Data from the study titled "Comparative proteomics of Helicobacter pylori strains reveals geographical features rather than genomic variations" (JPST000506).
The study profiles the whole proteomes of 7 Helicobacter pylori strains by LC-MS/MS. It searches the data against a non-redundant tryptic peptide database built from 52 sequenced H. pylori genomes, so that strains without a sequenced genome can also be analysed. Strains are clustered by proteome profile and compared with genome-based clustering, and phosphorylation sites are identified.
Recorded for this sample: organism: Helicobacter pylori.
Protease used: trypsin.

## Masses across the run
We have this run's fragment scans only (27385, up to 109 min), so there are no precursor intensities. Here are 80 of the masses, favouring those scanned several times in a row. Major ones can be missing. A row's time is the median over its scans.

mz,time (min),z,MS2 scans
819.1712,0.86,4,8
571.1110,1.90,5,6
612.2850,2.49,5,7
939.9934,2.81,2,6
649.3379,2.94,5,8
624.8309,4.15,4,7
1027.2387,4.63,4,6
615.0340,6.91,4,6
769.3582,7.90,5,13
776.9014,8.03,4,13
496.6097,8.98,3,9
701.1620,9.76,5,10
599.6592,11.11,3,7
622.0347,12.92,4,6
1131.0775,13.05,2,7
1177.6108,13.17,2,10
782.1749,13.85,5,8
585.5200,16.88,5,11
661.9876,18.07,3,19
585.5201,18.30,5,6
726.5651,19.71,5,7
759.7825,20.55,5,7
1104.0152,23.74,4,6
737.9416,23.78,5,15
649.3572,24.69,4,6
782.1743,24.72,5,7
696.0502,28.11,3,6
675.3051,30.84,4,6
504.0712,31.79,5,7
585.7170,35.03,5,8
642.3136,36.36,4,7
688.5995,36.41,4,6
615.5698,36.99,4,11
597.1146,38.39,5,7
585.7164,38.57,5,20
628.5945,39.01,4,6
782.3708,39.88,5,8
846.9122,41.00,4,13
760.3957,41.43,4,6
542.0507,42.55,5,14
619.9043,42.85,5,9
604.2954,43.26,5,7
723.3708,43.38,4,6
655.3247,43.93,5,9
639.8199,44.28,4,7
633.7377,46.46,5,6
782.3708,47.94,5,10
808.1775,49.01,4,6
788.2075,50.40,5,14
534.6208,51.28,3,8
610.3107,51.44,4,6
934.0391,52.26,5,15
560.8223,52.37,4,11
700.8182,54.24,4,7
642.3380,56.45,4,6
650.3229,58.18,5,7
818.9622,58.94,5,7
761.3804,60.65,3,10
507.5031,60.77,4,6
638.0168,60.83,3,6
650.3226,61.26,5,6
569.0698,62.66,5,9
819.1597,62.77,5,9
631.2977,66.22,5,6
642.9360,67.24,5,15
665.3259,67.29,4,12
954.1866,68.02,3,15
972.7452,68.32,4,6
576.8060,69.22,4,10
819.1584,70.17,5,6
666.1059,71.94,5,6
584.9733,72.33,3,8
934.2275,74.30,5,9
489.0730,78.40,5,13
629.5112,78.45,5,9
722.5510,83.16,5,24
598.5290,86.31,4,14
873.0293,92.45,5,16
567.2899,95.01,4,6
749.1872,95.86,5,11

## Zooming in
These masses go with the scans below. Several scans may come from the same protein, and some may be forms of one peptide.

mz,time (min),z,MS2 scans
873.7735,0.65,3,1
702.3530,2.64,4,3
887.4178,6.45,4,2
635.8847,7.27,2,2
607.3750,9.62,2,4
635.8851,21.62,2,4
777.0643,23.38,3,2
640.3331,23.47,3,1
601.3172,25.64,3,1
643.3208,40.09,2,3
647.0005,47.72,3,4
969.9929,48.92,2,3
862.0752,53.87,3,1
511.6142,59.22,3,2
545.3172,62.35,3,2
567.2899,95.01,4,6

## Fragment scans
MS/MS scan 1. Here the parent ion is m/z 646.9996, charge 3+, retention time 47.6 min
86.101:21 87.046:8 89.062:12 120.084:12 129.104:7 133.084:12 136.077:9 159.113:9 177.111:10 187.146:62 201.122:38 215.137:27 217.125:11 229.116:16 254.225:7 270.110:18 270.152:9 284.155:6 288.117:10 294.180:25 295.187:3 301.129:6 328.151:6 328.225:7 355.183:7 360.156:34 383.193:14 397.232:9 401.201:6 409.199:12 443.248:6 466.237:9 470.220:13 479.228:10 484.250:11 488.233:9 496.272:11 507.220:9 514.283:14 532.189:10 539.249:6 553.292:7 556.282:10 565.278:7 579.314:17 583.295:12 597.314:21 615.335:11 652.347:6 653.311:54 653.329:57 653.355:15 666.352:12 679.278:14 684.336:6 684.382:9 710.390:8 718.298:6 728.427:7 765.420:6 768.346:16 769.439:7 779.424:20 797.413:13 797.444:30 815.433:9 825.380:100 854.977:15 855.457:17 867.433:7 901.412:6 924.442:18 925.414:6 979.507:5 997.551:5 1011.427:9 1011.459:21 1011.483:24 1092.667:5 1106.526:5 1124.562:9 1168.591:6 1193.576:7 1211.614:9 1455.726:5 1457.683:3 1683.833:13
Ion assignments:
825.380: y7+
187.146: a2+
653.329: y5+
360.156: int DPF
797.444: b8-H2O+
215.137: b2+
294.180: y2+
1011.483: y9+
597.314: b6-H2O+
270.110: int GDP
924.442: y8+
768.346: y6+
514.283: b5+
615.335: b6+
496.272: b5-H2O+
288.117: int DAT
556.282: y4+
1211.614: y11+
507.220: int PFDF
1124.562: y10+
328.225: b3+
1193.576: y11-H2O+
728.427: b7+
539.249: y4-NH3+
401.201: int IDAT
443.248: b4+
997.551: b10-H2O+
Possible peptides:
1. TLIDATLSLSVGDPFDFK: 0.99
Source protein: L-glutamate gamma-semialdehyde dehydrogenase (F7218_02085, A0A7K1NZN3)

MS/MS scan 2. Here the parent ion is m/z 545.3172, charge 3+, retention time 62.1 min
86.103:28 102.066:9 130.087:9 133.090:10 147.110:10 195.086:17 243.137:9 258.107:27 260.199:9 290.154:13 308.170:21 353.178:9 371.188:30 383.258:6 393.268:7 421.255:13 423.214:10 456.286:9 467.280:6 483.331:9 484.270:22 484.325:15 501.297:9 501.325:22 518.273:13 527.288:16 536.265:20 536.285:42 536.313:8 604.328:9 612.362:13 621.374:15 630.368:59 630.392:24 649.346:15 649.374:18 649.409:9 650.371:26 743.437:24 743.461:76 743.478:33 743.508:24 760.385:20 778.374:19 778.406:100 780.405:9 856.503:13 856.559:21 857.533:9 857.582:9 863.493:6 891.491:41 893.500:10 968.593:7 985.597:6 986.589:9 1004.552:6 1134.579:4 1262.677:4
Ion assignments:
778.406: b7+
743.461: y6+
536.285: b5+
891.491: b8+
258.107: int EQ
630.392: y5+
308.170: b3+
856.559: y7+
760.385: b7-H2O+
649.374: b6+
195.086: b2+
621.374: a6+
421.255: b4+
612.362: y5-H2O+
518.273: b5-H2O+
147.110: y1+
130.087: y1-NH3+
260.199: y2+
483.331: y4-H2O+
863.493: a8+
985.597: y8+
Possible peptides:
1. HGLLDLEILEQILK: 0.99
Source protein: Aminotransferase class V-fold PLP-dependent enzyme (F7218_05950, A0A7K1P104)

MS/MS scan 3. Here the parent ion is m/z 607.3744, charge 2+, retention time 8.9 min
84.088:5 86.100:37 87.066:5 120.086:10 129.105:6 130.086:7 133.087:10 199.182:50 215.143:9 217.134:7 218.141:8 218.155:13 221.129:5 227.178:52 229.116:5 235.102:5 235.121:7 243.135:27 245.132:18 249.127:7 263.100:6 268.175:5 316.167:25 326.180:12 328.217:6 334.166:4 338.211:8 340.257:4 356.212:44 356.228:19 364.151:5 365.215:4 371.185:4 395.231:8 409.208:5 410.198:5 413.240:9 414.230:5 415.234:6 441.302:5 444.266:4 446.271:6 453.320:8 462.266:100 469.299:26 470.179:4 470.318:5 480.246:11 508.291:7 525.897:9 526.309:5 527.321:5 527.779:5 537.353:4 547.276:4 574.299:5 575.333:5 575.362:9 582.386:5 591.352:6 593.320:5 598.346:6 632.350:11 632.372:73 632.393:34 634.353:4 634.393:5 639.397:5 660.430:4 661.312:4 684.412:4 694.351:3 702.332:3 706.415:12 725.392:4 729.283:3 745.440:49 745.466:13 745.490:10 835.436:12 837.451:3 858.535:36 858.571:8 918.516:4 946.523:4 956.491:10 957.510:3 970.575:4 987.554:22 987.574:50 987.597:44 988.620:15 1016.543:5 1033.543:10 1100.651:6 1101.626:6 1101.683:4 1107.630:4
Ion assignments:
462.266: y4+
632.372: y6+
227.178: b2+
199.182: a2+
356.212: b3+
987.597: y9+
858.535: y8+
469.299: b4+
745.466: y7+
575.362: y5+
338.211: b3-H2O+
130.086: y1-NH3+
415.234: int GLPF
328.217: a3+
1100.651: y10+
639.397: b6+
441.302: a4+
582.386: b5+
365.215: y3+
970.575: y9-NH3+
Possible peptides:
1. LLELLGLPFAK: 0.99
Source protein: Large ribosomal subunit protein uL5 (rplE, Q9ZJS4)

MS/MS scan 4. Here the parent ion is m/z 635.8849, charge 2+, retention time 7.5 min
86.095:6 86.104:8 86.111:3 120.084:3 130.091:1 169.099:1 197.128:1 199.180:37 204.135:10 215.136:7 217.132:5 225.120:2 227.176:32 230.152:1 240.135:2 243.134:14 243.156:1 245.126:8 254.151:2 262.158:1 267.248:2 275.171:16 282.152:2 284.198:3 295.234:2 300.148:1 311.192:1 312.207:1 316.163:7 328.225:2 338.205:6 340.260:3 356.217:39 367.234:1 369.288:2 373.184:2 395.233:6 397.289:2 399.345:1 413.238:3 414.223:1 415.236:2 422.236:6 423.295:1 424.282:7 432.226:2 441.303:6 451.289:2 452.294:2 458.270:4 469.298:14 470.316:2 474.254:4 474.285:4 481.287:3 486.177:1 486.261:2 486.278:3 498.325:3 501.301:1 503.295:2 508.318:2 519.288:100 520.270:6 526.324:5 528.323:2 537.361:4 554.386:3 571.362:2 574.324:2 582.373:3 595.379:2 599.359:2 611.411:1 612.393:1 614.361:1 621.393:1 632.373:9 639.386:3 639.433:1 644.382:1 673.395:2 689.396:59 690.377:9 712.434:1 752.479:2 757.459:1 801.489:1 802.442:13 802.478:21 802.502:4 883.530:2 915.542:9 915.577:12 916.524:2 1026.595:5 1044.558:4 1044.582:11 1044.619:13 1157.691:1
Ion assignments: -
Possible peptides: unknown

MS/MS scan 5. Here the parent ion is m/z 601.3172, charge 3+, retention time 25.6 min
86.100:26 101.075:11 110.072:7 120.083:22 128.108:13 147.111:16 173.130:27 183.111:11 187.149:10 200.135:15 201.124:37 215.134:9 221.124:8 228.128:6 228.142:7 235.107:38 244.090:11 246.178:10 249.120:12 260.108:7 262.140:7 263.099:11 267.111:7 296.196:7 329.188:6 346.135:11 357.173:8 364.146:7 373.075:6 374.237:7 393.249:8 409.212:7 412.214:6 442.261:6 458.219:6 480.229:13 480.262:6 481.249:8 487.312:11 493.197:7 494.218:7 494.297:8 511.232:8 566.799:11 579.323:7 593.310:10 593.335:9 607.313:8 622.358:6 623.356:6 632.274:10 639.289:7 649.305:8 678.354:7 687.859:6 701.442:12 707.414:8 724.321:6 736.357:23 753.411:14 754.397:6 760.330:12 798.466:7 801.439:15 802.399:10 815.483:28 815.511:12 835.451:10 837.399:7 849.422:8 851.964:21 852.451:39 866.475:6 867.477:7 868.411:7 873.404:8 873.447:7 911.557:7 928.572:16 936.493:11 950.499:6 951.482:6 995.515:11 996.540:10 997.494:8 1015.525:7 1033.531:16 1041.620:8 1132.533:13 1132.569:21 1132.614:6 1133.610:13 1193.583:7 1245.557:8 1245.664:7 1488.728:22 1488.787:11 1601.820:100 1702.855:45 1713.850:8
Ion assignments:
1601.820: y13+
1702.855: y14+
201.124: b2+
173.130: a2+
736.357: y6-NH3+
1488.728: y12+
120.083: Imm-F
1132.569: y9+
147.111: y1+
753.411: y6+
995.515: y8+
936.493: b8+
183.111: b2-H2O+
566.799: y9++
246.178: y2+
511.232: int HEIM
393.249: y3+
494.297: y4+
357.173: int LDQ
678.354: y11-H2O++
1245.664: y10+
296.196: b3-H2O+
110.072: Imm-H
866.475: y7+
622.358: y5+
Possible peptides:
1. VTLDQIHEIMQTFVK: 0.99
Source protein: 3-dehydroquinate dehydratase (aroQ, Q48255)

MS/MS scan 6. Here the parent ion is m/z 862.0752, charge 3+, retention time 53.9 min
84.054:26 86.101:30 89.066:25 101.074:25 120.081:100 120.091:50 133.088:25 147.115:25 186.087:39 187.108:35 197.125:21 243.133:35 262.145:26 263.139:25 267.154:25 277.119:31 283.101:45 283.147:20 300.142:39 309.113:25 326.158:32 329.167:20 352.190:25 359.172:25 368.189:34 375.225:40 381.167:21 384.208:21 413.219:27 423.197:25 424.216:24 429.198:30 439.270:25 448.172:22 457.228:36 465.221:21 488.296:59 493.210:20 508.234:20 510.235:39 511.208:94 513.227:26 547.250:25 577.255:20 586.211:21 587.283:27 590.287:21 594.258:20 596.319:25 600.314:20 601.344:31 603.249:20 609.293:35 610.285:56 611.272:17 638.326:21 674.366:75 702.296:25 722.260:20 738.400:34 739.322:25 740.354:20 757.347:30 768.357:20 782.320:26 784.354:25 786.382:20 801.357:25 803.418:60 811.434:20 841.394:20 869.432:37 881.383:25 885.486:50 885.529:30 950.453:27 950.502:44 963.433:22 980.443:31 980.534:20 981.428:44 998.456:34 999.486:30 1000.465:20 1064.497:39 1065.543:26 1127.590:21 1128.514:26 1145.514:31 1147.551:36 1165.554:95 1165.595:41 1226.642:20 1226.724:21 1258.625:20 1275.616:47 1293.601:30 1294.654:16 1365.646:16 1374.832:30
Ion assignments:
120.081: Imm-F
1165.554: y10+
674.366: y6+
803.418: y7+
1275.616: y11-H2O+
283.101: b3-NH3+
375.225: y3+
186.087: b2+
510.235: b5-NH3+
1147.551: y10-H2O+
609.293: b6-NH3+
429.198: int EGEI
413.219: b4+
262.145: y2+
147.115: y1+
638.326: y11-H2O++
600.314: y5-NH3+
786.382: y7-NH3+
Possible peptides:
1. QGNLNVELEFFQTNFEGEIIDK: 0.90
Source protein: a variant or close relative of 3-dehydroquinate dehydratase (aroQ, Q48255)

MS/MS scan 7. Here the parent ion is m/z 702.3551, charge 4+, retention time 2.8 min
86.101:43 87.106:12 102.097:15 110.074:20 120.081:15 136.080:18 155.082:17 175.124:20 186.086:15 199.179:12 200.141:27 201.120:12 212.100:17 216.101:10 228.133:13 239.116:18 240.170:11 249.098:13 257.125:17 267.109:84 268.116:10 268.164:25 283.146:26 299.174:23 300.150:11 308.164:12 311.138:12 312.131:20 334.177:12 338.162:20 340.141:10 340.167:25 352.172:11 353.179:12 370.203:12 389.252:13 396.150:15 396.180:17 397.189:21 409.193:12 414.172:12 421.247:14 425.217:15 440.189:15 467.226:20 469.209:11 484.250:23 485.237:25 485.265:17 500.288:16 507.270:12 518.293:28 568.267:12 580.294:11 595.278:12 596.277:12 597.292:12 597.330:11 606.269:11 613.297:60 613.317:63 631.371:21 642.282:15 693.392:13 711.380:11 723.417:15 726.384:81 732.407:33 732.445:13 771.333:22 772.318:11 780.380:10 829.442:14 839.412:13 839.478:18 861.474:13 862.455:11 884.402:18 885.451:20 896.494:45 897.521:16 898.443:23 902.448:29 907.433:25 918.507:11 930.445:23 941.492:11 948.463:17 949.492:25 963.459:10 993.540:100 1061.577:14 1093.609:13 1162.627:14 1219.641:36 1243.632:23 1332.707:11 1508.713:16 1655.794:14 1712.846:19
Ion assignments:
993.540: y8+
267.109: b2+
726.384: y5+
613.317: y4+
896.494: y7+
268.164: int PGL
485.237: y3+
907.433: b15++
898.443: b15-H2O++
771.333: b6+
110.074: Imm-H
1712.846: b14+
839.478: y6+
239.116: a2+
884.402: b7+
1508.713: b12+
120.081: Imm-F
642.282: b5+
1655.794: b13+
249.098: b2-H2O+
414.172: b3+
596.277: y4-NH3+
963.459: b8-H2O+
Possible peptides:
1. HEFIDELPLREEFGTPGLLQFYR: 0.99
Source protein: Aminotransferase class V-fold PLP-dependent enzyme (F7218_05950, A0A7K1P104)

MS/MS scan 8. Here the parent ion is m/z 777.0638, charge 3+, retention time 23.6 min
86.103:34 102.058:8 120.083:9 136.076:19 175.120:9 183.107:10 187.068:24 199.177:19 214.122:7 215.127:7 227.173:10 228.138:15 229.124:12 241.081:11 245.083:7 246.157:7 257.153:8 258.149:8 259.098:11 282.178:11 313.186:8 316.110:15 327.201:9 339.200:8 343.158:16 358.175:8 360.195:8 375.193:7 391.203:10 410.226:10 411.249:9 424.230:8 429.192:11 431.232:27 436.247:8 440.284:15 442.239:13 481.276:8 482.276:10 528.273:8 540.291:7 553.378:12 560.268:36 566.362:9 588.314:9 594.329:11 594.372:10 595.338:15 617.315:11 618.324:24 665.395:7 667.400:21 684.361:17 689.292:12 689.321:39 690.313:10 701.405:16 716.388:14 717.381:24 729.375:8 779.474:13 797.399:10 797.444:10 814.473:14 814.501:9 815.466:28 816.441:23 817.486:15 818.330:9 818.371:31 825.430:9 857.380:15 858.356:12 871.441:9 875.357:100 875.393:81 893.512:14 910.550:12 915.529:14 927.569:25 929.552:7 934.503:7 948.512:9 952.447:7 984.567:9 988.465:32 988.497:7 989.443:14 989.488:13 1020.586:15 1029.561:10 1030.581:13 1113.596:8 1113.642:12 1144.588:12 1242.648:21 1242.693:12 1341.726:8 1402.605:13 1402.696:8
Ion assignments:
875.393: y8+
689.321: y6+
560.268: y5+
988.465: y9+
818.371: y7+
431.232: y4+
927.569: b8+
199.177: a2+
857.380: y8-H2O+
814.473: b7+
910.550: b8-NH3+
553.378: b5+
858.356: y8-NH3+
1113.642: b10+
1242.693: b11+
429.192: y8-H2O++
797.444: b7-NH3+
227.173: b2+
120.083: Imm-F
327.201: int LNV
175.120: y1+
360.195: y3+
1341.726: b12+
246.157: y2+
Possible peptides:
1. IILNVNFIGEEVLGEEEANAR: 0.99
Source protein: L-glutamate gamma-semialdehyde dehydrogenase (F7218_02085, A0A7K1NZN3)
Apparently also in the isolation window: APLAQIAINAGYDGGVVVNEVQK (3+), giving b5+ 481.276, b7+ 665.395, y7+ 815.466, b11+ 1020.586

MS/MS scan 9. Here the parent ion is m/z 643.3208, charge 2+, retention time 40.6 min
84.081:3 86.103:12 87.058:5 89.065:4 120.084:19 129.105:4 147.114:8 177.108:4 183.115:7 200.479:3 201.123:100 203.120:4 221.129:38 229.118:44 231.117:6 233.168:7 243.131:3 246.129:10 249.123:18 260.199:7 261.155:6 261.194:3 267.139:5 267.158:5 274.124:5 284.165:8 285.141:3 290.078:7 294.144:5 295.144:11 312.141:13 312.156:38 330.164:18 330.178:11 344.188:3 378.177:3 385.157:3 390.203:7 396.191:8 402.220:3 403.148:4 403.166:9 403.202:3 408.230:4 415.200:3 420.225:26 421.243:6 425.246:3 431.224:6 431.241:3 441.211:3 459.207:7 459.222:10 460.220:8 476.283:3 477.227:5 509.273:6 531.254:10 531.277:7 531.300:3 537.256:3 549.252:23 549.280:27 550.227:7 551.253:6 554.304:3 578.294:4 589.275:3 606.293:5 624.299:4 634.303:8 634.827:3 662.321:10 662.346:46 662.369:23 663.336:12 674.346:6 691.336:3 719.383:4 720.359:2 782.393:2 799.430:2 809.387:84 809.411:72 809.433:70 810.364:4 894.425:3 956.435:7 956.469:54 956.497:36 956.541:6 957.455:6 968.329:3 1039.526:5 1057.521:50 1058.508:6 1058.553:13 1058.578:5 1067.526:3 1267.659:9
Ion assignments:
201.123: a2+
809.433: y6+
1057.521: y8+
662.346: y5+
229.118: b2+
221.129: int TF-CO
312.156: b3-H2O+
956.497: y7+
549.280: y4+
420.225: y3+
120.084: Imm-F
330.164: b3+
249.123: int TF
295.144: int FF
459.222: b4-H2O+
531.254: y4-H2O+
403.166: int LEC(cam)
147.114: y1+
396.191: int TFF
390.203: int FLE
290.078: int EC(cam)
260.199: y2+
509.273: int LTFF
477.227: b4+
606.293: b5-H2O+
1039.526: y8-H2O+
624.299: b5+
719.383: b6-H2O+
408.230: int FFL
243.131: int LE
403.202: y3-NH3+
378.177: int TFF-H2O
84.081: Imm-K-NH3
634.827: parent-NH3++
Possible peptides:
1. DLTFFLEC(cam)LK: 0.99
Source protein: L-glutamate gamma-semialdehyde dehydrogenase (F7218_02085, A0A7K1NZN3)

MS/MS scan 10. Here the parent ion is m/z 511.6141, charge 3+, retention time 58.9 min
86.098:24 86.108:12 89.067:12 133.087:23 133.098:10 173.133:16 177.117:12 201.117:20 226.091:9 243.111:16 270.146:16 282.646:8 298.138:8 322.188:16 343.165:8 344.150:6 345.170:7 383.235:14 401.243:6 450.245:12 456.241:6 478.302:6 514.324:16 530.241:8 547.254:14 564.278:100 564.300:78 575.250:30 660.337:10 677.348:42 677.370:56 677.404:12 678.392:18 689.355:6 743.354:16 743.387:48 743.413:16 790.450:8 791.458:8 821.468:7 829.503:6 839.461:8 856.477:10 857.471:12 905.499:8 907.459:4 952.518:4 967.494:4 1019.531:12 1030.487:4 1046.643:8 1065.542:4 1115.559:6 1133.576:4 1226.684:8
Ion assignments:
564.278: y4+
677.370: y5+
743.387: b7+
86.098: Imm-L/I
270.146: b3-H2O+
514.324: b5+
322.188: y2+
383.235: b4-H2O+
547.254: y4-NH3+
450.245: y3+
1019.531: y8+
856.477: b8+
660.337: y5-NH3+
905.499: y7+
839.461: b8-NH3+
791.458: y6+ isotope
282.646: y4++
790.450: y6+
401.243: b4+
952.518: b9-NH3+
Possible peptides:
1. LSSLLNDLINQFR: 0.99
Source protein: Type I restriction enzyme endonuclease subunit (F7218_02800, A0A7K1NZC9)

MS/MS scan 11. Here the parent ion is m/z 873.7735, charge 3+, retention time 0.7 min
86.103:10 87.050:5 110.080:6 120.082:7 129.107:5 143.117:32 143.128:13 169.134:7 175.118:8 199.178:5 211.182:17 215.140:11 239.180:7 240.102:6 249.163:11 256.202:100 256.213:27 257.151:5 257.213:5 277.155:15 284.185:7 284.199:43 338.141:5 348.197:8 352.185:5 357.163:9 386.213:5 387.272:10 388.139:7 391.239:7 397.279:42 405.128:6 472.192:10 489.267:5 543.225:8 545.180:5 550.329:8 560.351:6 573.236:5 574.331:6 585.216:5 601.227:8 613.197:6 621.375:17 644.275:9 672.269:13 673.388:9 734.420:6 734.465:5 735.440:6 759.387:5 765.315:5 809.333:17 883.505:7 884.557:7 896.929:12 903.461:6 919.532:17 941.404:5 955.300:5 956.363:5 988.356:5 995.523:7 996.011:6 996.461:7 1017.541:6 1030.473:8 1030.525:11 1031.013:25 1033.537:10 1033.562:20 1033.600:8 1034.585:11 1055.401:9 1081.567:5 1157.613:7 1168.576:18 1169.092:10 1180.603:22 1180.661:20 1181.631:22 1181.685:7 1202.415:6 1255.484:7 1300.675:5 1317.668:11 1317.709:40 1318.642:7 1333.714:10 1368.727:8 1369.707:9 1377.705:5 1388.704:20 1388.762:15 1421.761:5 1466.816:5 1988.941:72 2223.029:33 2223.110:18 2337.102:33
Ion assignments:
256.202: a2+
1988.941: y17+
284.199: b2+
397.279: b3+
1317.709: y11+
2223.029: y19+
143.117: a1+
1180.661: y10+
1033.562: y9+
1168.576: y20++
621.375: y5+
919.532: y8+
1388.762: y12+
277.155: int LY
672.269: int PVC(cam)DEA
896.929: y15++
1030.525: y18++
387.272: y3+
357.163: int PVC(cam)
550.329: y4+
175.118: y1+
601.227: int PVC(cam)DE
120.082: Imm-F
560.351: b4+
1300.675: y11-NH3+
734.465: y6+
759.387: y13++
Possible peptides:
1. (cam)-LILYAPVC(cam)DEAHFNNAIAYLVR: 0.70
Source protein: L-glutamate gamma-semialdehyde dehydrogenase (F7218_02085, A0A7K1NZN3), if the peptide is right

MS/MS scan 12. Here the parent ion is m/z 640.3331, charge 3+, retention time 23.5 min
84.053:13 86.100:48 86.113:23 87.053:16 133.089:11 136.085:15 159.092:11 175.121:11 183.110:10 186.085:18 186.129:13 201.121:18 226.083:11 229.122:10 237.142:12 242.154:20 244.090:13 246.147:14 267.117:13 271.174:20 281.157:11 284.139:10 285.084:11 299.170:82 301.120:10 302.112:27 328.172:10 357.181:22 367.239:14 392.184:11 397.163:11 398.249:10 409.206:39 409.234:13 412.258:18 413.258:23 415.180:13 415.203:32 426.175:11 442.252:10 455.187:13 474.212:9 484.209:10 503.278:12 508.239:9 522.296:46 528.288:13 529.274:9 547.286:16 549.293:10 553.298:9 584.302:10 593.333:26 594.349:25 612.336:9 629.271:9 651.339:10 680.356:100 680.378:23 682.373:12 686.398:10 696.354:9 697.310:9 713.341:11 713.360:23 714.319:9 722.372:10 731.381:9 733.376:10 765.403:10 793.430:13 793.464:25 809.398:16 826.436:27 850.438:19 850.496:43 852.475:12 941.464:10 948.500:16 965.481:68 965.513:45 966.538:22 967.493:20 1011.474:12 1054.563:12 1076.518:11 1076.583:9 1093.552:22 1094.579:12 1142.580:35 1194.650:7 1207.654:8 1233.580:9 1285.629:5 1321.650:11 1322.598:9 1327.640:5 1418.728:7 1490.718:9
Ion assignments:
299.170: b3+
522.296: y4+
965.513: y9+
826.436: b7+
593.333: y5+
793.464: y7+
680.378: y6+
713.360: b6+
1093.552: y10+
271.174: a3+
186.085: b2+
412.258: b4+
547.286: y10++
175.121: y1+
159.092: Imm-W
281.157: b3-H2O+
1076.518: y10-NH3+
1321.650: y12+
1490.718: y13-NH3+
Possible peptides:
1. NALLWDLQN(deam)GLSALYAR: 0.95
Source protein: COG3014 family protein (HG562_00110, A0AAE7PKV9)

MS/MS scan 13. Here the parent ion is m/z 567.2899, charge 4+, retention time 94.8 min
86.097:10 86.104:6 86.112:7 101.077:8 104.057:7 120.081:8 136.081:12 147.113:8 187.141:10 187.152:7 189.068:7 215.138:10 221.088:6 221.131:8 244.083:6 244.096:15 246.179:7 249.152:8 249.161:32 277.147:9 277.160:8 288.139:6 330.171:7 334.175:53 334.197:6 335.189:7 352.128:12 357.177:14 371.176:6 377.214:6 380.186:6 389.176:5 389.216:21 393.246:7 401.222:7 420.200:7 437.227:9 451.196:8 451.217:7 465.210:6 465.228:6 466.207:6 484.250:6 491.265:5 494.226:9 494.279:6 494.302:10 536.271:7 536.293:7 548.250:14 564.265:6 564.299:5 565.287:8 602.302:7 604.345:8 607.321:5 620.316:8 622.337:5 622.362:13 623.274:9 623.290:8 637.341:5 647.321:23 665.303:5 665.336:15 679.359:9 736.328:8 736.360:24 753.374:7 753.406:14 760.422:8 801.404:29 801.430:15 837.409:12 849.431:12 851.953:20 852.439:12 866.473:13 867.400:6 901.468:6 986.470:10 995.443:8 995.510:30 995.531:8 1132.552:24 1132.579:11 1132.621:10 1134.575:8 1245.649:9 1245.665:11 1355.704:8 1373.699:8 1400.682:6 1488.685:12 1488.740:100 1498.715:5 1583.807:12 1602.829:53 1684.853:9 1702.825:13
Relative to scan 5, the neutral mass is about 464.20 Da heavier. The peaks in common include that scan's y4+, y5+, y6+, y7+, y8+, y9+, y10+ and y12+. Moved by the same mass: scan 5's b2+ to 665.336 (b6+ here), b8+ to 1400.682 (b12+ here).
Ion assignments:
1488.740: y12+
334.175: b3+
249.161: a2+
995.510: y17++
736.360: y6-NH3+
647.321: b6-H2O+
851.953: y14++
801.430: y13++
665.336: b6+
357.177: int LDQ
753.406: y6+
622.362: y5+
866.473: y7+
1583.807: y13-H2O+
1245.665: y10+
1132.579: y9+
215.138: int TL
86.097: Imm-L/I
494.302: y4+
1684.853: y14-H2O+
120.081: Imm-F
147.113: y1+
1134.575: b10+
277.160: b2+
1355.704: y11-H2O+
1373.699: y11+
604.345: y5-H2O+
995.531: y8+
189.068: int GM
246.179: y2+
393.246: y3+
1400.682: b12+
901.468: y15++
288.139: int GMV
465.210: b4+
637.341: a6+
Possible peptides:
1. LYGMVTLDQIHEIMQTFVK: 0.99
Source protein: 3-dehydroquinate dehydratase (aroQ, Q48255)

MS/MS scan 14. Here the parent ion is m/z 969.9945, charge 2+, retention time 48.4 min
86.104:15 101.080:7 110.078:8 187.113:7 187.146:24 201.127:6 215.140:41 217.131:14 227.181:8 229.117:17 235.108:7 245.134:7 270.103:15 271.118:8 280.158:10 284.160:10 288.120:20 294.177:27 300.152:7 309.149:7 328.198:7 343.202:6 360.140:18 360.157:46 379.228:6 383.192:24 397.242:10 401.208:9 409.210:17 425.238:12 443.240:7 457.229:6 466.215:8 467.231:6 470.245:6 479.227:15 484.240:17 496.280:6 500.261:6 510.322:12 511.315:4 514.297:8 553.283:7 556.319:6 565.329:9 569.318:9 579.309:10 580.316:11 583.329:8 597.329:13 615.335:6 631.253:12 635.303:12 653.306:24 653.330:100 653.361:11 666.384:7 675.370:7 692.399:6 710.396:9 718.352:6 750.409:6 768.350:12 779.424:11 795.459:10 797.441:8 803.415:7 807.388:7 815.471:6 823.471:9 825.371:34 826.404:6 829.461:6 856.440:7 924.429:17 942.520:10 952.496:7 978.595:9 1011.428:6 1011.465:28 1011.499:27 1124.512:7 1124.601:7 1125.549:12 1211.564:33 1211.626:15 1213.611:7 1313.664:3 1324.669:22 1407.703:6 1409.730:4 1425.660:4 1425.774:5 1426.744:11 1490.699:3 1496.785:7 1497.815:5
Same neutral mass as scan 1, at another charge. Shared peaks include scan 1's b2+, b6+, y2+, y5+, y6+, y7+, y8+ and y9+.
Ion assignments:
653.330: y5+
360.157: int DPF
215.140: b2+
825.371: y7+
1011.465: y9+
294.177: y2+
187.146: a2+
1324.669: y12+
288.120: int DAT
409.210: y3+
924.429: y8+
597.329: b6-H2O+
425.238: b4-H2O+
768.350: y6+
710.396: b7-H2O+
514.297: b5+
797.441: b8-H2O+
1496.785: y14+
300.152: int IDA
496.280: b5-H2O+
615.335: b6+
1407.703: y13-H2O+
Possible peptides:
1. TLIDATLSLSVGDPFDFK: 0.99
Source protein: L-glutamate gamma-semialdehyde dehydrogenase (F7218_02085, A0A7K1NZN3)

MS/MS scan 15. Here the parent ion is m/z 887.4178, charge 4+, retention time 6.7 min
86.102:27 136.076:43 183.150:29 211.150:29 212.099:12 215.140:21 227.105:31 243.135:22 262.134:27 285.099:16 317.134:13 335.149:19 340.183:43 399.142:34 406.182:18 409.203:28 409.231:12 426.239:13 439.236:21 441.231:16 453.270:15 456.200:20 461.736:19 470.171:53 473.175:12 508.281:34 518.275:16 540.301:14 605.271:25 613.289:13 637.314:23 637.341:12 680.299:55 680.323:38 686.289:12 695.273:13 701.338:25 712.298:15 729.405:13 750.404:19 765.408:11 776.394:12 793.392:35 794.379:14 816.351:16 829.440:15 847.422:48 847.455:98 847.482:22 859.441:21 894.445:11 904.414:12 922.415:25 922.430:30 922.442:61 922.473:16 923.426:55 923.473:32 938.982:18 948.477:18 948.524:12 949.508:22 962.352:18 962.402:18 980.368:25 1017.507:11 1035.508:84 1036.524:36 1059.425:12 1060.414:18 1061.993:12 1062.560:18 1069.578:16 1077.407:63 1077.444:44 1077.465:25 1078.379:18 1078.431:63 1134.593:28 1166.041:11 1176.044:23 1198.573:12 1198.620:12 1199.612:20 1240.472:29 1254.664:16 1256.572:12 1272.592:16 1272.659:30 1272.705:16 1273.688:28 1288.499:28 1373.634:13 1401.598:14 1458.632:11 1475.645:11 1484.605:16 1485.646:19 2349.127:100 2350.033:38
Ion assignments:
2349.127: y20+
847.455: y7+
922.442: b8+
136.076: Imm-Y
340.183: int PLE
680.323: b6+
793.392: b7+
508.281: y4+
399.142: b3+
409.203: y3+
1134.593: b10-CH4SO+
637.314: y5+
750.404: y6+
406.182: b4-CH4SO+
938.982: y16++
518.275: b9++
441.231: int TPLE
285.099: b2+
1272.705: y11+
1254.664: y11-H2O+
453.270: int PILE
829.440: y7-H2O+
729.405: b7-CH4SO+
1198.573: b10+
1061.993: y18++
686.289: int PEMDGR
1256.572: y21++
894.445: a8+
1017.507: b9-H2O+
765.408: a7+
1166.041: y20-H2O++
Possible peptides:
1. M(ox)HNAPILELYPEMDGRFEDPNLTPLEVFDK: 0.99
Source protein: a variant or close relative of L-glutamate gamma-semialdehyde dehydrogenase (F7218_02085, A0A7K1NZN3)

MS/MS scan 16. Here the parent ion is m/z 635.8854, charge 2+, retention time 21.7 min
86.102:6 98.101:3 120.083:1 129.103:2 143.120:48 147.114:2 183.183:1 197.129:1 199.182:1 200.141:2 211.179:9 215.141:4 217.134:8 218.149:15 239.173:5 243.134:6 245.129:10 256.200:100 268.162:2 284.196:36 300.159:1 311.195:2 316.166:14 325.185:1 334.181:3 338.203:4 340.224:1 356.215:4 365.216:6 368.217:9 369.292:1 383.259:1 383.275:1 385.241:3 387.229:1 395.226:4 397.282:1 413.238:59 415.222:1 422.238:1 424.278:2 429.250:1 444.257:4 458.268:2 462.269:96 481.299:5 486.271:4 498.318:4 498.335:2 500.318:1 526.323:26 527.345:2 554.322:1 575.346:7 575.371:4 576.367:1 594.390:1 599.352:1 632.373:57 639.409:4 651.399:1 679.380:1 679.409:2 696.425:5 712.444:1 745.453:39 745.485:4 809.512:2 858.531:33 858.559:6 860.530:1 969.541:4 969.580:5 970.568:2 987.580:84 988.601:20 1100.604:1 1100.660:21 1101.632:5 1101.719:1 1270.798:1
Against scan 3, this peptide measures about 57.02 Da heavier. The peaks in common include scan 3's y3+, y4+, y6+, y7+, y8+, y9+ and y10+. Shifted by that mass: that scan's b2+ to 284.196, b3+ to 413.238, b4+ to 526.323, b5+ to 639.409, b6+ to 696.425.
Ion assignments:
256.200: a2+
462.269: y4+
987.580: y9+
413.238: b3+
632.373: y6+
143.120: a1+
745.453: y7+
284.196: b2+
858.531: y8+
526.323: b4+
1100.660: y10+
218.149: y2+
316.166: int PFA
245.129: int PF
217.134: int PF-CO
575.346: y5+
243.134: int LE
365.216: y3+
696.425: b6+
969.580: y9-H2O+
395.226: b3-H2O+
639.409: b5+
356.215: int LEL
444.257: y4-H2O+
338.203: int LEL-H2O
385.241: a3+
147.114: y1+
970.568: y9-NH3+
129.103: y1-H2O+
268.162: int GLP
809.512: b7+
429.250: int LPFA
120.083: Imm-F
397.282: int LLGL
Possible peptides:
1. (cam)-LLELLGLPFAK: 0.85
Source protein: Large ribosomal subunit protein uL5 (rplE, Q9ZJS4)

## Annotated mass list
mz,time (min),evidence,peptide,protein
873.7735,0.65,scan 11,(cam)-LILYAPVC(cam)DEAHFNNAIAYLVR (uncertain),"L-glutamate gamma-semialdehyde dehydrogenase (A0A7K1NZN3), if the peptide is right"
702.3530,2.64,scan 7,HEFIDELPLREEFGTPGLLQFYR,Aminotransferase class V-fold PLP-dependent enzyme (A0A7K1P104)
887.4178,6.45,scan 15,M(ox)HNAPILELYPEMDGRFEDPNLTPLEVFDK,a variant or close relative of L-glutamate gamma-semialdehyde dehydrogenase (A0A7K1NZN3)
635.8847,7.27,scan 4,unknown,-
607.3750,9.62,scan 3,LLELLGLPFAK,rplE
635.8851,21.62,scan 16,(cam)-LLELLGLPFAK,rplE
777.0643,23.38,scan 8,IILNVNFIGEEVLGEEEANAR,L-glutamate gamma-semialdehyde dehydrogenase (A0A7K1NZN3)
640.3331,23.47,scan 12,NALLWDLQN(deam)GLSALYAR,COG3014 family protein (A0AAE7PKV9)
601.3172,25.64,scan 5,VTLDQIHEIMQTFVK,aroQ
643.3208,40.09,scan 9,DLTFFLEC(cam)LK,L-glutamate gamma-semialdehyde dehydrogenase (A0A7K1NZN3)
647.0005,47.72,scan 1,TLIDATLSLSVGDPFDFK,L-glutamate gamma-semialdehyde dehydrogenase (A0A7K1NZN3)
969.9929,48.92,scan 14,TLIDATLSLSVGDPFDFK,L-glutamate gamma-semialdehyde dehydrogenase (A0A7K1NZN3)
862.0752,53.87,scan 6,QGNLNVELEFFQTNFEGEIIDK,a variant or close relative of aroQ
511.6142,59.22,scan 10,LSSLLNDLINQFR,Type I restriction enzyme endonuclease subunit (A0A7K1NZC9)
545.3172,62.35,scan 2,HGLLDLEILEQILK,Aminotransferase class V-fold PLP-dependent enzyme (A0A7K1P104)
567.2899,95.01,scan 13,LYGMVTLDQIHEIMQTFVK,aroQ

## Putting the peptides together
- Scans 1, 8, 9, 14 and 15: 4 peptides of L-glutamate gamma-semialdehyde dehydrogenase (F7218_02085, A0A7K1NZN3) or of its close relatives. Scan 11 may belong here too.
- Scans 2 and 7: 2 peptides of Aminotransferase class V-fold PLP-dependent enzyme (F7218_05950, A0A7K1P104). These scans cover residues 167-180 and 283-305 of its 440 residues.
- Scans 5, 6 and 13: 3 peptides of 3-dehydroquinate dehydratase (aroQ, Q48255) or of its close relatives.